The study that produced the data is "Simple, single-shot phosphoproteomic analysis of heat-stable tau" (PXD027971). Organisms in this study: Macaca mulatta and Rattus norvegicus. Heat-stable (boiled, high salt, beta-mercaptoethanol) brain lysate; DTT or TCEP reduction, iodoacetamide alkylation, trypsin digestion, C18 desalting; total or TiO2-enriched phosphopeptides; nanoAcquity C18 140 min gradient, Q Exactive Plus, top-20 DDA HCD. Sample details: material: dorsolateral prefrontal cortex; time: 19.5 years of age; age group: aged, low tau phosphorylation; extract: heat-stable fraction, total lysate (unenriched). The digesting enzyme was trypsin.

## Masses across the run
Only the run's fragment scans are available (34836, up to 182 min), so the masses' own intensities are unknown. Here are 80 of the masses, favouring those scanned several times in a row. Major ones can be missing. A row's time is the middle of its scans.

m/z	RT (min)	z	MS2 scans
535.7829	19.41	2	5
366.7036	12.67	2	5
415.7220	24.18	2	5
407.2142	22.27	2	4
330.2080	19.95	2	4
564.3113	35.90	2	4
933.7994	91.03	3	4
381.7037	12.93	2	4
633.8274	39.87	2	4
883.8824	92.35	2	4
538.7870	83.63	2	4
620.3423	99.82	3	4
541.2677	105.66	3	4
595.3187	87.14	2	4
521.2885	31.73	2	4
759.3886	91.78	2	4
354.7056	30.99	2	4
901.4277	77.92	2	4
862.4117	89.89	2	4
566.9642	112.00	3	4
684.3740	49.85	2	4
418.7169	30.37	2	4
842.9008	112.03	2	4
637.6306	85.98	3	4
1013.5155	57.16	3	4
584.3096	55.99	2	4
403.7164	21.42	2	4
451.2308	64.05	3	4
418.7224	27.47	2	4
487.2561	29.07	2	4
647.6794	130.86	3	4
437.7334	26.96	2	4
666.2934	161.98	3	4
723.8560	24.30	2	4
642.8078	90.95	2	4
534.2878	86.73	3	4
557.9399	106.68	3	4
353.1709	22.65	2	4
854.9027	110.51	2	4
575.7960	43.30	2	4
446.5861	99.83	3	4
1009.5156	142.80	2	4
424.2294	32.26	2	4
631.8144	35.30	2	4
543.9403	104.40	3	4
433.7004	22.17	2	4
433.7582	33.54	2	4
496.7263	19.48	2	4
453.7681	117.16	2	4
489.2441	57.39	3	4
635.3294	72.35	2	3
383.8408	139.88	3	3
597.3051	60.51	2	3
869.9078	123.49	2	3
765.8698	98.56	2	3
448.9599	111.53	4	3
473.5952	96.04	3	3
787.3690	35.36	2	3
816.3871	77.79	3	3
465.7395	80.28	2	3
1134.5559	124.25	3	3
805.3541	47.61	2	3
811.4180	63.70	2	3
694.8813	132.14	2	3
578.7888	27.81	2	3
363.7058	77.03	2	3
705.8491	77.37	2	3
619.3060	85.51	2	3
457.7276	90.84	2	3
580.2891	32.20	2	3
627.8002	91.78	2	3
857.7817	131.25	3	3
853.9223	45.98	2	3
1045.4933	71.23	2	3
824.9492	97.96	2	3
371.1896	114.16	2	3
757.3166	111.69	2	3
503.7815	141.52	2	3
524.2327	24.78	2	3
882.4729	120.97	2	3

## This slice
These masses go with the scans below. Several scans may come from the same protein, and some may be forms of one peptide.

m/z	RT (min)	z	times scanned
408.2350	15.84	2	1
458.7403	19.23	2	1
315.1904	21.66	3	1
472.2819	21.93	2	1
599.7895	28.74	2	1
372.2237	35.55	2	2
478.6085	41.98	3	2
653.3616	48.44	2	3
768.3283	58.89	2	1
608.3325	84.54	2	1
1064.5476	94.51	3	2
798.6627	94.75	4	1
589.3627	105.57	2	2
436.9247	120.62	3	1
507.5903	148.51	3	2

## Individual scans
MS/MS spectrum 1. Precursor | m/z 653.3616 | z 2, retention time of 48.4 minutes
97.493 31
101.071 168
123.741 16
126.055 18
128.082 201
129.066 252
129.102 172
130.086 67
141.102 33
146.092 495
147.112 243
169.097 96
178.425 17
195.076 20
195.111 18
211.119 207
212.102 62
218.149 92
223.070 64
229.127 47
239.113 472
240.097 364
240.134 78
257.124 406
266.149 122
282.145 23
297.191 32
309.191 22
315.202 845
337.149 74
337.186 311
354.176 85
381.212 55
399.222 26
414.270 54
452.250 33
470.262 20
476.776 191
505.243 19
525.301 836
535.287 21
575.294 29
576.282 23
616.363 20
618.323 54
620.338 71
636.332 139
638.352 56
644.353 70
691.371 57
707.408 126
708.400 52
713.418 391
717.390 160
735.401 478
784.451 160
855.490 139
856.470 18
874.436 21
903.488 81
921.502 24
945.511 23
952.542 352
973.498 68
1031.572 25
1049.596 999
Best hit: QQPPAAPTTVPAK
Confidence: 0.99
Explained peaks: 101.071 = a1 | 129.102 = y1-H2O | 130.086 = y1-NH3 | 141.102 = PA-CO internal | 147.112 = y1 | 169.097 = PA internal | 195.111 = PP internal | 218.149 = y2 | 229.127 = a2 | 239.113 = b2-H2O | 240.097 = b2-NH3 | 240.134 = PAA internal | 257.124 = b2 | 266.149 = PPA internal | 297.191 = y3-H2O | 315.202 = y3 | 337.149 = b3-NH3 | 337.186 = PPAA internal | 354.176 = b3 | 399.222 = PTTV internal | 414.270 = y4 | 476.776 = y10 2+ | 505.243 = b5-NH3 | 525.301 = y11 2+ | 535.287 = PPAAPT internal | 575.294 = b6-H2O | 576.282 = b6-NH3 | 616.363 = y6 | 644.353 = prec-H2O 2+ | 713.418 = y7 | 784.451 = y8 | 855.490 = y9 | 874.436 = b9-H2O | 952.542 = y10 | 973.498 = b10-H2O | 1049.596 = y11

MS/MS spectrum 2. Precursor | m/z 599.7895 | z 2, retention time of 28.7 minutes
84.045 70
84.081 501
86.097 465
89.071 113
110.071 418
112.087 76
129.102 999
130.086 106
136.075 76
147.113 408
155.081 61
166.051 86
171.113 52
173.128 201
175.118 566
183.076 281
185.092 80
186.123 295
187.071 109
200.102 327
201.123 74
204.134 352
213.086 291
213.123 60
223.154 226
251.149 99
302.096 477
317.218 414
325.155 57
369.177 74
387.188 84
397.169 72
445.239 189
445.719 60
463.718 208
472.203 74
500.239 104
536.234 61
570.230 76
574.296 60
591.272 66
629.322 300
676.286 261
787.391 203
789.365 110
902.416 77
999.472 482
Best hit: AQPDGTPSPGGSK
Confidence: 0.95
Explained peaks: 84.045 = immonium Q-NH3 | 84.081 = immonium K-NH3 | 129.102 = y1-H2O | 130.086 = y1-NH3 | 147.113 = y1 | 183.076 = b2-NH3 | 200.102 = b2 | 445.239 = y5 | 500.239 = y11 2+ | 591.272 = prec-NH3 2+ | 629.322 = y7 | 787.391 = y9 | 902.416 = y10 | 999.472 = y11

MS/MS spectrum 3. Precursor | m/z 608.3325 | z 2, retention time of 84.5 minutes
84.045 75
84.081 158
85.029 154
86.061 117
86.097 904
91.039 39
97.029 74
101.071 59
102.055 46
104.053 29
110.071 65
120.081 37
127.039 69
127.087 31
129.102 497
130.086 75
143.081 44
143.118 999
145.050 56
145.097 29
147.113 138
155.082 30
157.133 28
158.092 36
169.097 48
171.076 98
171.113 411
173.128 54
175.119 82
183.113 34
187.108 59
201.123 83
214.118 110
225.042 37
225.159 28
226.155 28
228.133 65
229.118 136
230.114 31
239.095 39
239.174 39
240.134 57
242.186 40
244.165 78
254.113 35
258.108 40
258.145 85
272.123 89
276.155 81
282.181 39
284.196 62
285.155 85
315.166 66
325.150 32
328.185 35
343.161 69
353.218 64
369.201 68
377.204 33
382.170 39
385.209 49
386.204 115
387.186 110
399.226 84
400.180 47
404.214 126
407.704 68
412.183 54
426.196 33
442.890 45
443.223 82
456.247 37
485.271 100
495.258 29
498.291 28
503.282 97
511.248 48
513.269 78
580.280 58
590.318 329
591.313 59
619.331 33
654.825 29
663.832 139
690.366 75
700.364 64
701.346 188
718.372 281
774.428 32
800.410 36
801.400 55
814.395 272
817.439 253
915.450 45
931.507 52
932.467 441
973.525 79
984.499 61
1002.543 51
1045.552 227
Best hit: GILDVQSVQEK
Confidence: 0.99
Explained peaks: 84.045 = immonium E-H2O | 84.081 = immonium K-NH3 | 86.097 = immonium L/I | 101.071 = immonium Q | 102.055 = immonium E | 129.102 = y1-H2O | 130.086 = y1-NH3 | 143.118 = a2 | 147.113 = y1 | 169.097 = SV-H2O internal | 171.113 = b2 | 187.108 = SV internal | 201.123 = LD-CO internal | 228.133 = VQ internal | 229.118 = LD internal | 230.114 = QE-CO internal | 258.108 = QE internal | 258.145 = y2-H2O | 276.155 = y2 | 284.196 = b3 | 315.166 = VQS internal | 328.185 = LDV internal | 343.161 = DVQ internal | 386.204 = y3-H2O | 387.186 = y3-NH3 | 399.226 = b4 | 404.214 = y3 | 443.223 = QSVQ internal | 456.247 = LDVQ internal | 485.271 = y4-H2O | 498.291 = b5 | 503.282 = y4 | 590.318 = y5 | 700.364 = y6-H2O | 701.346 = y6-NH3 | 718.372 = y6 | 800.410 = y7-NH3 | 817.439 = y7 | 915.450 = y8-NH3 | 932.467 = y8 | 1045.552 = y9

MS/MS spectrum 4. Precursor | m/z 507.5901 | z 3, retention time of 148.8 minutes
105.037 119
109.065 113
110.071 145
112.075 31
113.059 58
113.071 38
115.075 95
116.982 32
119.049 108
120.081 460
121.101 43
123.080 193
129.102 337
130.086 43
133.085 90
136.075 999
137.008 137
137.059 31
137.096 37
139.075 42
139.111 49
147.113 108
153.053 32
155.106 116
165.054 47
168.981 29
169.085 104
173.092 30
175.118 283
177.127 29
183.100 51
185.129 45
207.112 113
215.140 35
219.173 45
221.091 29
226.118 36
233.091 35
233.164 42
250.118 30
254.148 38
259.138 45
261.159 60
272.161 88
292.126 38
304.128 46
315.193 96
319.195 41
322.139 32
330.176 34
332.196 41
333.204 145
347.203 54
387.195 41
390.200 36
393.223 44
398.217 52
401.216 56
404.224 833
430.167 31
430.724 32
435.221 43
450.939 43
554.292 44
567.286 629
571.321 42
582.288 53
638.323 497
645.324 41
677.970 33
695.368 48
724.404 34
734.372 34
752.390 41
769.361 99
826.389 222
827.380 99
Best hit: YSALFLGMAYGATR
Confidence: 0.99
Explained peaks: 120.081 = immonium F | 136.075 = immonium Y | 173.092 = AT internal | 175.118 = y1 | 185.129 = AL internal | 221.091 = YG internal | 233.091 = b2-H2O | 233.164 = LF-CO internal | 254.148 = SAL-H2O internal | 259.138 = y2-NH3 | 261.159 = LF internal | 272.161 = SAL internal | 292.126 = AYG internal | 304.128 = b3-H2O | 322.139 = b3 | 330.176 = y3-NH3 | 332.196 = ALF internal | 347.203 = y3 | 387.195 = y4-NH3 | 404.224 = y4 | 435.221 = b4 | 554.292 = a5 | 567.286 = y5 | 582.288 = b5 | 638.323 = y6 | 695.368 = b6 | 724.404 = a7 | 752.390 = b7 | 769.361 = y7 | 826.389 = y8

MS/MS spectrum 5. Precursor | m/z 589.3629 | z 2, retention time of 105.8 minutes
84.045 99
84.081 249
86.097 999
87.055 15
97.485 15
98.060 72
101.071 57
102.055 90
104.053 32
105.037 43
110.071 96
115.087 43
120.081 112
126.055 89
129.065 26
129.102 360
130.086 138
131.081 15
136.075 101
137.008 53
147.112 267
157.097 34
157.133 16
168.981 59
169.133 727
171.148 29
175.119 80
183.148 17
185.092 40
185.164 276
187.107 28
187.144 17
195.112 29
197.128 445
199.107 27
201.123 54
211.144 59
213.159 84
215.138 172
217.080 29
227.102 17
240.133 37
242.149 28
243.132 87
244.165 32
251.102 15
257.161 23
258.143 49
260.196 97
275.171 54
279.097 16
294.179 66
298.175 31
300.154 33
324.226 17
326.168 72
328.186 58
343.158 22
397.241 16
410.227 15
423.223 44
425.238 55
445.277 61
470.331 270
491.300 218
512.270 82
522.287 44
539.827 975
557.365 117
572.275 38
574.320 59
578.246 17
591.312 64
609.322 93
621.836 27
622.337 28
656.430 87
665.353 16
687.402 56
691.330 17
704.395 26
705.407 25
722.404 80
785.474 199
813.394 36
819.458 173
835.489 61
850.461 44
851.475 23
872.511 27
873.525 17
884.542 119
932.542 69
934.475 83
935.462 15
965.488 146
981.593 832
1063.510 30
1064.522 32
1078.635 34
Best hit: VPPVEVSPLIK
Confidence: 0.99
Explained peaks: 84.045 = immonium E-H2O | 84.081 = immonium K-NH3 | 86.097 = immonium L/I | 102.055 = immonium E | 129.102 = y1-H2O | 130.086 = y1-NH3 | 147.112 = y1 | 157.097 = SP-CO internal | 169.133 = a2 | 183.148 = PL-CO internal | 185.092 = SP internal | 187.107 = VS internal | 195.112 = PP internal | 197.128 = b2 | 211.144 = PL internal | 260.196 = y2 | 294.179 = b3 | 298.175 = SPL internal | 324.226 = PLI internal | 326.168 = PVE internal | 328.186 = VEV internal | 397.241 = VSPL internal | 423.223 = PPVE internal | 425.238 = PVEV internal | 470.331 = y4 | 491.300 = y9 2+ | 512.270 = PVEVS internal | 522.287 = b5 | 539.827 = y10 2+ | 557.365 = y5 | 609.322 = PPVEVS internal | 656.430 = y6 | 785.474 = y7 | 884.542 = y8 | 981.593 = y9

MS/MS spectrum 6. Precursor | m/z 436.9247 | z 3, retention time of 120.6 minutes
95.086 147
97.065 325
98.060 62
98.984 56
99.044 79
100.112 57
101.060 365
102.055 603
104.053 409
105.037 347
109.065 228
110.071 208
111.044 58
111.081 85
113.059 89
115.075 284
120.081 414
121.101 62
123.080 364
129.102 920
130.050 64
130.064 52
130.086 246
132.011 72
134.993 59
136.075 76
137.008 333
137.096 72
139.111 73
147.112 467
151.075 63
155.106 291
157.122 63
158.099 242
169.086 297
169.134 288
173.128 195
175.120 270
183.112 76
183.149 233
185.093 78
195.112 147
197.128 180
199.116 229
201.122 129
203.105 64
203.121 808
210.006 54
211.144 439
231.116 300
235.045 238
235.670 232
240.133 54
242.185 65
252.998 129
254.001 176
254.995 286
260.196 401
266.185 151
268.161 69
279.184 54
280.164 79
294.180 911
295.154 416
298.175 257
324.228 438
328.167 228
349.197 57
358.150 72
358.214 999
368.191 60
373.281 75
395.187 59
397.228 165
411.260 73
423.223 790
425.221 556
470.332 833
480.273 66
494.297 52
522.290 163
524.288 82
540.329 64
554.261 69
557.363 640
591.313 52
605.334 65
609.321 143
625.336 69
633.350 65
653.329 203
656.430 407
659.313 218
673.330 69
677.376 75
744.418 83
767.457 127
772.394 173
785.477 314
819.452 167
Against scan 5, this peptide measures about 131.04 Da heavier. Shared peaks include scan 5's y1, y2, y4, y5, y6 and y7. Moved by the same mass: scan 5's b2 to 328.167 (b3 here), b3 to 425.221 (b4 here), b5 to 653.329 (b6 here).
Best hit: MVPPVEVSPLIK
Confidence: 0.99
Explained peaks: 102.055 = immonium E | 104.053 = immonium M | 129.102 = y1-H2O | 130.086 = y1-NH3 | 147.112 = y1 | 203.121 = a2 | 231.116 = b2 | 235.670 = y4 2+ | 242.185 = y2-H2O | 260.196 = y2 | 279.184 = y5 2+ | 280.164 = SPL-H2O internal | 294.180 = VPP internal | 298.175 = SPL internal | 324.228 = PLI internal | 328.167 = b3 | 373.281 = y3 | 397.228 = a4 | 411.260 = SPLI internal | 423.223 = PPVE internal | 425.221 = b4 | 470.332 = y4 | 522.290 = PPVEV internal | 524.288 = b5 | 557.363 = y5 | 609.321 = PPVEVS internal | 625.336 = a6 | 653.329 = b6 | 656.430 = y6 | 767.457 = y7-H2O | 785.477 = y7

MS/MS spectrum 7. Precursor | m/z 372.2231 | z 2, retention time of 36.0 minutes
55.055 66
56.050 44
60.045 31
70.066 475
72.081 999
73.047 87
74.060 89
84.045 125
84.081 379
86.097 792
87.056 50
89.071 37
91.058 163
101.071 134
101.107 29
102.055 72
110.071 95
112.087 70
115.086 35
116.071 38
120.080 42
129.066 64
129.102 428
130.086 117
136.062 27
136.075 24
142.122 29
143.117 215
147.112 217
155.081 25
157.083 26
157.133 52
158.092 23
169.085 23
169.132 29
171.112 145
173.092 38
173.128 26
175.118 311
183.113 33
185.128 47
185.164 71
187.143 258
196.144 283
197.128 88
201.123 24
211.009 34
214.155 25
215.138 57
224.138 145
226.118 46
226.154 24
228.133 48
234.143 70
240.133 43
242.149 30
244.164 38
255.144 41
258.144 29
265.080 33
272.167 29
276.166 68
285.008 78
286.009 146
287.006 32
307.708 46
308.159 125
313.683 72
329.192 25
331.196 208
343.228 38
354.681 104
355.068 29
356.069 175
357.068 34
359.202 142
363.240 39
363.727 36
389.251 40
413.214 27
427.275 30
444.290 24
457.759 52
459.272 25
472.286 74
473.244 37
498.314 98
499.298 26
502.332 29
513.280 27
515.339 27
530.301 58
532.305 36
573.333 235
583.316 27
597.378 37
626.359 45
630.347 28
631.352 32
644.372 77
Best hit: VATISPR
Confidence: 0.98
Explained peaks: 60.045 = immonium S | 70.066 = immonium P | 72.081 = immonium V | 74.060 = immonium T | 86.097 = immonium L/I | 112.087 = immonium R-NH3 | 143.117 = a2 | 158.092 = y1-NH3 | 171.112 = b2 | 175.118 = y1 | 228.133 = y4-NH3 2+ | 244.164 = a3 | 255.144 = y2-NH3 | 272.167 = y2 | 313.683 = y6-H2O 2+ | 359.202 = y3 | 573.333 = y5 | 626.359 = y6-H2O | 644.372 = y6

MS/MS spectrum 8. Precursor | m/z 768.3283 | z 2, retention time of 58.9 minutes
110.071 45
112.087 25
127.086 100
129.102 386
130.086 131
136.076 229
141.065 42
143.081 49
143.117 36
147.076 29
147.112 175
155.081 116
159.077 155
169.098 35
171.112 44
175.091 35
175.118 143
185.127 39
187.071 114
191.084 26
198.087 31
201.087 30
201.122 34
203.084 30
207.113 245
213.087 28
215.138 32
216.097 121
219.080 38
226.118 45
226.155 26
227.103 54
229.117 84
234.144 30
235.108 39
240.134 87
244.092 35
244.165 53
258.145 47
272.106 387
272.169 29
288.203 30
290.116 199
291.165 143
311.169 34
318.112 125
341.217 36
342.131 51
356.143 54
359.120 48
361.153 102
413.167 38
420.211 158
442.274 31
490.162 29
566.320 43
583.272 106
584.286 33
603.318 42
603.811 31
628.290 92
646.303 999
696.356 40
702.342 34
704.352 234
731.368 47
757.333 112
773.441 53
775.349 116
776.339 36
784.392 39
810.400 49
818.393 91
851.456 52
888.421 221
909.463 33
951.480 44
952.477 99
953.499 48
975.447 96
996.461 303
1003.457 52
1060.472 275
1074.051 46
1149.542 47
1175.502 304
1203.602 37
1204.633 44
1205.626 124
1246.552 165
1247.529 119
Best hit: ASMADGDLEPEEGSK
Confidence: 0.99
Explained peaks: 129.102 = y1-H2O | 130.086 = y1-NH3 | 141.065 = b2-H2O | 147.112 = y1 | 159.077 = b2 | 175.091 = MA-CO internal | 187.071 = AD internal | 191.084 = SM-CO internal | 201.122 = DL-CO internal | 203.084 = MA internal | 219.080 = SM internal | 227.103 = EP internal | 229.117 = DL internal | 234.144 = y2 | 244.092 = ADG internal | 272.106 = b3-H2O | 290.116 = b3 | 291.165 = y3 | 318.112 = MAD internal | 356.143 = EPE internal | 359.120 = ADGD internal | 361.153 = b4 | 413.167 = PEEG internal | 420.211 = y4 | 628.290 = y6-H2O | 646.303 = y6 | 757.333 = y7-H2O | 775.349 = y7 | 888.421 = y8 | 1003.457 = y9 | 1060.472 = y10 | 1175.502 = y11 | 1246.552 = y12

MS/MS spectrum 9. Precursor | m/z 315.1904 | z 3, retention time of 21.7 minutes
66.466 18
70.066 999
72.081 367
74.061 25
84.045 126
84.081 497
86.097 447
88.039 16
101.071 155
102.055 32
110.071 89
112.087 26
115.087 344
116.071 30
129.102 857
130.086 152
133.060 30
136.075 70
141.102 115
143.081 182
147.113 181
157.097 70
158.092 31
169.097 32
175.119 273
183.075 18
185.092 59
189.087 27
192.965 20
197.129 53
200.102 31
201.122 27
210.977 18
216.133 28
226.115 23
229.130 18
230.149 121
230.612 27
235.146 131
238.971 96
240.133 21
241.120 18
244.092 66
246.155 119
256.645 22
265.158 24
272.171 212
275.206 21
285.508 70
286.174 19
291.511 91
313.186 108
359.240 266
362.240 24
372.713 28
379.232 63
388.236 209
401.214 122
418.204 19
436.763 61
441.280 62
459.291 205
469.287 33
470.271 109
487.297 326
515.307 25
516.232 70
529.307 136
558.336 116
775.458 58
Best hit: APSTKPSKK
Confidence: 0.99
Explained peaks: 70.066 = immonium P | 74.061 = y1 2+ | 84.081 = immonium K-NH3 | 129.102 = y1-H2O | 130.086 = y1-NH3 | 141.102 = a2 | 147.113 = y1 | 169.097 = b2 | 230.149 = y4 2+ | 275.206 = y2 | 291.511 = y8 3+ | 313.186 = KPS internal | 362.240 = y3 | 379.232 = y7-H2O 2+ | 388.236 = y7 2+ | 436.763 = y8 2+ | 441.280 = y4-H2O | 459.291 = y4 | 775.458 = y7

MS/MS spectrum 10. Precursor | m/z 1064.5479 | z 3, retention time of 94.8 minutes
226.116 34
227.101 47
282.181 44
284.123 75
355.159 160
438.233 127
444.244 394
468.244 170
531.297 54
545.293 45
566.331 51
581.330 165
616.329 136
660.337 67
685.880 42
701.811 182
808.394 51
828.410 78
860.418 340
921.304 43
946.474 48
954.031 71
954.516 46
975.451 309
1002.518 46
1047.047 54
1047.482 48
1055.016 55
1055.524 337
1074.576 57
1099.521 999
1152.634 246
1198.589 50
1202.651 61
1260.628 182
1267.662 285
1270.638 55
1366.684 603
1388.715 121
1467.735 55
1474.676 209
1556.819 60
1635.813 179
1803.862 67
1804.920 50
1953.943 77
Best hit: ADPALLNNHSNLKPAPTAPAVPSSPDATPEAK
Confidence: 0.90
Explained peaks: 227.101 = PE internal | 282.181 = PAL internal | 284.123 = b3 | 355.159 = b4 | 438.233 = PAPTA internal | 444.244 = y4 | 468.244 = b5 | 545.293 = y5 | 581.330 = b6 | 616.329 = y6 | 828.410 = y8 | 946.474 = b9 | 1002.518 = y30 3+ | 1047.047 = b21 2+ | 1099.521 = y11 | 1198.589 = y12 | 1260.628 = b12 | 1366.684 = y14 | 1388.715 = b13 | 1556.819 = b15 | 1635.813 = y17

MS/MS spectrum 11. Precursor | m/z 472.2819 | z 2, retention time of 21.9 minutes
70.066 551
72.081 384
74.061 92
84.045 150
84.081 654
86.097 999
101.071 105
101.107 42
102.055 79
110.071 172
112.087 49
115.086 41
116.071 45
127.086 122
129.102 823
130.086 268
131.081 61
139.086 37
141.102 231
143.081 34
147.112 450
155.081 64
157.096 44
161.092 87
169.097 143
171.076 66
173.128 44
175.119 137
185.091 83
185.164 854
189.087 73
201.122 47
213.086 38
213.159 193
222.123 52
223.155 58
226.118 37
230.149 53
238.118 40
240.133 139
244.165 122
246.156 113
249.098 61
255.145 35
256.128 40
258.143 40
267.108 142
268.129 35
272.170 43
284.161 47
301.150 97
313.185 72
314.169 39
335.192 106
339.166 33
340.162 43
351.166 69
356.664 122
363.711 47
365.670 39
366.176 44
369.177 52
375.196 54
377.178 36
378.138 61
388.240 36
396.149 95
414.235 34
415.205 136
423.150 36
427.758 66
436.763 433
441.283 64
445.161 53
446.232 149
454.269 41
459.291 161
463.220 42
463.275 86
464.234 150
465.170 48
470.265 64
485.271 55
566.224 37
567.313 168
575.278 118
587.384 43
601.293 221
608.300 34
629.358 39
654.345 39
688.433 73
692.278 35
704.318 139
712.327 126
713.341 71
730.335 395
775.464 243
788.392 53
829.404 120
The same neutral mass as scan 9, at another charge and at about the same time. The peaks in common include scan 9's b2, y1, y4, y4 2+, y7, y7 2+ and y8 2+.
Best hit: APSTKPSKK
Confidence: 0.99
Explained peaks: 70.066 = immonium P | 74.061 = immonium T | 84.081 = immonium K-NH3 | 101.107 = immonium K | 129.102 = y1-H2O | 130.086 = y1-NH3 | 141.102 = a2 | 147.112 = y1 | 169.097 = b2 | 230.149 = y4 2+ | 238.118 = b3-H2O | 256.128 = b3 | 313.185 = KPS internal | 339.166 = b4-H2O | 388.240 = y7 2+ | 414.235 = PSTK internal | 427.758 = y8-H2O 2+ | 436.763 = y8 2+ | 441.283 = y4-H2O | 459.291 = y4 | 463.275 = prec-H2O 2+ | 485.271 = b5 | 587.384 = y5 | 688.433 = y6 | 775.464 = y7
Further peaks fit a co-eluting peptide: LVEHESTK, 2+, precursor 471.75. Ions: 213.159 = b2 | 335.192 = y3 | 464.234 = y4 | 601.293 = y5 | 608.300 = b5 | 730.335 = y6 | 829.404 = y7

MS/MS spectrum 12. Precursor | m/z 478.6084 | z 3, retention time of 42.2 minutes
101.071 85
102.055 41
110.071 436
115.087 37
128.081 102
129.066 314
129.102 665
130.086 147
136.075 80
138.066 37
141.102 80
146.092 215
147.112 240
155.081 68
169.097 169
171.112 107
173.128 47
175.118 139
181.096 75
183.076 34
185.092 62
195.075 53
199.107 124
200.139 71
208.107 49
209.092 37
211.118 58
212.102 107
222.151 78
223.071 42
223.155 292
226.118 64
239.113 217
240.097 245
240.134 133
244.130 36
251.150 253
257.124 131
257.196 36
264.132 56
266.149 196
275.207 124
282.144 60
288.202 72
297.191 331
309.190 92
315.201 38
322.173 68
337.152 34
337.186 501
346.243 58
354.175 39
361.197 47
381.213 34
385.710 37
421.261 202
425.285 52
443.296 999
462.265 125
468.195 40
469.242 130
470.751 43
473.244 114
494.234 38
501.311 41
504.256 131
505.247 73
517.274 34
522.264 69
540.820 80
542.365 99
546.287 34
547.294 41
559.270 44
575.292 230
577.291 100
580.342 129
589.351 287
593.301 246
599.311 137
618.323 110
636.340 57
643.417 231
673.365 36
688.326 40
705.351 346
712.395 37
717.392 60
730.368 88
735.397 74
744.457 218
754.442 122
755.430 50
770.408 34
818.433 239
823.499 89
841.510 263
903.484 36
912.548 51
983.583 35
Compared with scan 1, this peptide measures about 128.09 Da heavier. Shared peaks include scan 1's b2, b3 and y1. Shifted by that mass: scan 1's y2 to 346.243 (y3 here), y3 to 443.296 (y4 here), y4 to 542.365 (y5 here), y6 to 744.457 (y7 here), y7 to 841.510 (y8 here).
Best hit: QQPPAAPTTVPAKK
Confidence: 0.99
Explained peaks: 101.071 = a1 | 129.102 = y1-H2O | 130.086 = y1-NH3 | 147.112 = y1 | 222.151 = y4 2+ | 239.113 = b2-H2O | 240.097 = b2-NH3 | 240.134 = PAA internal | 257.124 = b2 | 257.196 = y2-H2O | 266.149 = PPA internal | 275.207 = y2 | 297.191 = PAK internal | 337.152 = b3-NH3 | 337.186 = PPAA internal | 346.243 = y3 | 354.175 = b3 | 421.261 = y8 2+ | 425.285 = y4-H2O | 443.296 = y4 | 504.256 = b5-H2O | 522.264 = b5 | 540.820 = y11 2+ | 542.365 = y5 | 575.292 = b6-H2O | 580.342 = y12-H2O 2+ | 589.351 = y12 2+ | 593.301 = b6 | 643.417 = y6 | 744.457 = y7 | 823.499 = y8-H2O | 841.510 = y8 | 912.548 = y9 | 983.583 = y10

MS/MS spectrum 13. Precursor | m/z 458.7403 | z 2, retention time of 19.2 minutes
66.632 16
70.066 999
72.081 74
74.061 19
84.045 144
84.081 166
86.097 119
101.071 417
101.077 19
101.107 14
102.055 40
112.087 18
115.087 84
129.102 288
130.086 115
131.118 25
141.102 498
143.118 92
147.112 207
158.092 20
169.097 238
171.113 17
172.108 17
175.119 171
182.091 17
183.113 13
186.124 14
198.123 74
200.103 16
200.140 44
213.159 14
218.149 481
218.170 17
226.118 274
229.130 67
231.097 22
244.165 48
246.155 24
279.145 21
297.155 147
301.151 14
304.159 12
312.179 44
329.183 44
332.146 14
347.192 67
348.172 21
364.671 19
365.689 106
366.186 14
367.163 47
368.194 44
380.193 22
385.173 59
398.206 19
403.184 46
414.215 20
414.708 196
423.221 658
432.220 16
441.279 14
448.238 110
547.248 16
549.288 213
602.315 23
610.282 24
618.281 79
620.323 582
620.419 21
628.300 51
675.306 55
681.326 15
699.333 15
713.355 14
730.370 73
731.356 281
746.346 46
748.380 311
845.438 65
Best hit: APQATTEAK
Confidence: 0.99
Explained peaks: 70.066 = immonium P | 74.061 = immonium T | 84.045 = immonium E-H2O | 84.081 = immonium K-NH3 | 101.071 = immonium Q | 101.107 = immonium K | 102.055 = immonium E | 129.102 = y1-H2O | 130.086 = y1-NH3 | 141.102 = a2 | 147.112 = y1 | 169.097 = b2 | 172.108 = QA-CO internal | 198.123 = PQ-CO internal | 200.103 = QA internal | 200.140 = y2-H2O | 218.149 = y2 | 226.118 = PQ internal | 231.097 = TE internal | 279.145 = b3-H2O | 297.155 = b3 | 301.151 = QAT internal | 329.183 = y3-H2O | 332.146 = TTE internal | 347.192 = y3 | 365.689 = y7-H2O 2+ | 366.186 = y7-NH3 2+ | 368.194 = b4 | 403.184 = ATTE internal | 414.215 = y8-H2O 2+ | 414.708 = y8-NH3 2+ | 423.221 = y8 2+ | 448.238 = y4 | 549.288 = y5 | 602.315 = y6-H2O | 620.323 = y6 | 681.326 = b7-H2O | 699.333 = b7 | 730.370 = y7-H2O | 731.356 = y7-NH3 | 748.380 = y7 | 845.438 = y8

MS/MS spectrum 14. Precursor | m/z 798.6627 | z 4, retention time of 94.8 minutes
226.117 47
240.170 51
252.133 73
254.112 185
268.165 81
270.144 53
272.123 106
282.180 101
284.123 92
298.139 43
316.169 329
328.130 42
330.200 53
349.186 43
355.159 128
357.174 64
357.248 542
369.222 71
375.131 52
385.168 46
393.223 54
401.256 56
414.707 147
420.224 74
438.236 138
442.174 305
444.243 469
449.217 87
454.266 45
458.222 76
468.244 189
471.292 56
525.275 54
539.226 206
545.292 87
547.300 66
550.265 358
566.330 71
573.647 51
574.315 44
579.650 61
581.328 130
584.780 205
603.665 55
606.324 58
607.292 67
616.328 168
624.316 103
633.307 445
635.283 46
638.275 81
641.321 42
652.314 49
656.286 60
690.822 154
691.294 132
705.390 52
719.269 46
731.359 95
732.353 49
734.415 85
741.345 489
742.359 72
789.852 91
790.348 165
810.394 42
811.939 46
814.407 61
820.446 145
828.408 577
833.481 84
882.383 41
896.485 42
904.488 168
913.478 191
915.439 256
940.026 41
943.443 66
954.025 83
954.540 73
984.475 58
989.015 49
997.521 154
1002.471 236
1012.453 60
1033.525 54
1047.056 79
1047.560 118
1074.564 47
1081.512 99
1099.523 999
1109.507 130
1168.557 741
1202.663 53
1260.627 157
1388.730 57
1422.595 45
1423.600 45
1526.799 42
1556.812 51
The same neutral mass as scan 10, in a different charge state and at about the same time. Shared peaks include scan 10's b13, b15, b21 2+, y4, y5, y6, y8 and y11.
Best hit: ADPALLNNHSNLKPAPTAPAVPSSPDATPEAK
Confidence: 0.99
Explained peaks: 252.133 = APT-H2O internal | 254.112 = PSS-H2O internal | 268.165 = PAV internal | 270.144 = APT internal | 272.123 = PSS internal | 282.180 = PAL internal | 284.123 = b3 | 298.139 = PEA internal | 355.159 = b4 | 357.174 = y7-H2O 2+ | 385.168 = PDAT internal | 414.707 = y8 2+ | 438.236 = PAPTA internal | 444.243 = y4 | 449.217 = y9-H2O 2+ | 458.222 = y9 2+ | 468.244 = b5 | 545.292 = y5 | 550.265 = y11 2+ | 581.328 = b6 | 616.328 = y6 | 731.359 = y7 | 810.394 = y8-H2O | 828.408 = y8 | 913.478 = b18 2+ | 915.439 = y9 | 989.015 = b20-NH3 2+ | 997.521 = b20 2+ | 1002.471 = y10 | 1047.056 = b21 2+ | 1047.560 = b21 2+ 13C | 1081.512 = y11-H2O | 1099.523 = y11 | 1260.627 = b12 | 1388.730 = b13 | 1556.812 = b15

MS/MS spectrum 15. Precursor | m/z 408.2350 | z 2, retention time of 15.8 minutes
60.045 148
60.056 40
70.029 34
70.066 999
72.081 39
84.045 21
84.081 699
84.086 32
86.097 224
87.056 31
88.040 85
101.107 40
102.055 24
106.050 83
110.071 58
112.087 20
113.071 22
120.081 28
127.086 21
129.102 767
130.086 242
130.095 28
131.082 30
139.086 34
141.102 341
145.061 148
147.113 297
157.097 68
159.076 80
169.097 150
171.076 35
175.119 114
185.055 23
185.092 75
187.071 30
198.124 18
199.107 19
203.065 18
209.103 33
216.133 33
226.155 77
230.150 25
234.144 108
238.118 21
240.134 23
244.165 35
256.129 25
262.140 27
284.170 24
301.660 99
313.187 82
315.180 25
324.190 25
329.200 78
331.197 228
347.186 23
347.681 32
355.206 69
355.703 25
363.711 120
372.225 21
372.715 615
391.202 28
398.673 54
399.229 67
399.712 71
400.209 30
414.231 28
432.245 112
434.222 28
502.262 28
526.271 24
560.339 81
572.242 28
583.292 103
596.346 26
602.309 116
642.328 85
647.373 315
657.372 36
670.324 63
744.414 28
Relative to scan 11, the neutral mass is about 128.09 Da lighter. Recurring here: that scan's b2, b3 and y1. Moved by the same mass, divided by the ion's charge: scan 11's y4 to 331.197 (y3 here), y6 to 560.339 (y5 here), y7 to 647.373 (y6 here), y7 2+ to 324.190 (y6 2+ here), y8 2+ to 372.715 (y7 2+ here).
Best hit: APSTKPSK
Confidence: 0.99
Explained peaks: 60.045 = immonium S | 70.066 = immonium P | 84.081 = immonium K-NH3 | 101.107 = immonium K | 129.102 = y1-H2O | 130.086 = y1-NH3 | 141.102 = a2 | 147.113 = y1 | 157.097 = PS-CO internal | 169.097 = b2 | 185.092 = PS internal | 216.133 = y2-H2O | 226.155 = KP internal | 230.150 = y4 2+ | 234.144 = y2 | 238.118 = b3-H2O | 256.129 = b3 | 313.187 = y3-H2O | 324.190 = y6 2+ | 331.197 = y3 | 363.711 = y7-H2O 2+ | 372.715 = y7 2+ | 399.229 = prec-H2O 2+ | 414.231 = PSTK internal | 560.339 = y5 | 647.373 = y6
Further peaks fit a co-eluting peptide: RSAPGGGSK, 2+, precursor 408.72. Ions: 315.180 = b3 | 502.262 = y6 | 526.271 = b6 | 583.292 = b7 | 670.324 = b8

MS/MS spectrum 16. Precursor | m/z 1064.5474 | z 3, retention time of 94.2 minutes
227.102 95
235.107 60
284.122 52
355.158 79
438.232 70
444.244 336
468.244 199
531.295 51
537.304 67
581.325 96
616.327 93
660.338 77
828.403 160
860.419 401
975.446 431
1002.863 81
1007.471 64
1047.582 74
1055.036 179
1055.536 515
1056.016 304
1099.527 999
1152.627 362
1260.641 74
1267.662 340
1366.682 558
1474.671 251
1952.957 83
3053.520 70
Same neutral mass as scan 14, at another charge. Recurring here: that scan's b4, b5, b6, b12, y4, y6, y8 and y11.
Best hit: ADPALLNNHSNLKPAPTAPAVPSSPDATPEAK
Confidence: 0.90
Explained peaks: 227.102 = PE internal | 284.122 = b3 | 355.158 = b4 | 438.232 = PAPTA internal | 444.244 = y4 | 468.244 = b5 | 537.304 = PTAPAV internal | 581.325 = b6 | 616.327 = y6 | 828.403 = y8 | 1099.527 = y11 | 1260.641 = b12 | 1366.682 = y14

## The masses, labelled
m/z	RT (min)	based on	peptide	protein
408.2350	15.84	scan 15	APSTKPSK	BM88 antigen (A0A8J8Y4J7)
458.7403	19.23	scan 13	APQATTEAK	BM88 antigen (A0A8J8Y4J7)
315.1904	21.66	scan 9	APSTKPSKK	BM88 antigen (A0A8J8Y4J7)
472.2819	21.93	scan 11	APSTKPSKK	BM88 antigen (A0A8J8Y4J7)
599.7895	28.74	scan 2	AQPDGTPSPGGSK	TTBK1
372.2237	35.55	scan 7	VATISPR	TTBK1
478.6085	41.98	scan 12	QQPPAAPTTVPAKK	BM88 antigen (A0A8J8Y4J7)
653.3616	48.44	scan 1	QQPPAAPTTVPAK	BM88 antigen (A0A8J8Y4J7)
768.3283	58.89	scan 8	ASMADGDLEPEEGSK	TTBK1
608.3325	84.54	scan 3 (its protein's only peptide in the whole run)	GILDVQSVQEK	SVIP (rests on one peptide)
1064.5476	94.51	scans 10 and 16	ADPALLNNHSNLKPAPTAPAVPSSPDATPEAK	BM88 antigen (A0A8J8Y4J7)
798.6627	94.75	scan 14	ADPALLNNHSNLKPAPTAPAVPSSPDATPEAK	BM88 antigen (A0A8J8Y4J7)
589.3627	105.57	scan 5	VPPVEVSPLIK	ATP5ME
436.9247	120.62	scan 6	MVPPVEVSPLIK	ATP5ME
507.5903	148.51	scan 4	YSALFLGMAYGATR	ATP5ME

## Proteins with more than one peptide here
- Scans 1, 9, 10, 11, 12, 13, 14, 15 and 16: 6 peptides of BM88 antigen (EGK_05829, A0A8J8Y4J7). These scans cover residues 17-25, 34-42, 49-62 and 67-98 of its 152 residues.
- Scans 2, 7 and 8: 3 peptides of non-specific serine/threonine protein kinase (TTBK1, F6T5I5). These scans cover residues 932-946, 1149-1155 and 1393-1405 of its 1433 residues.
- Scans 4, 5 and 6: 3 peptides of ATP synthase F(0) complex subunit e, mitochondrial (ATP5ME, A0A5F7ZD46). These scans cover residues 151-162 and 166-179 of its 221 residues.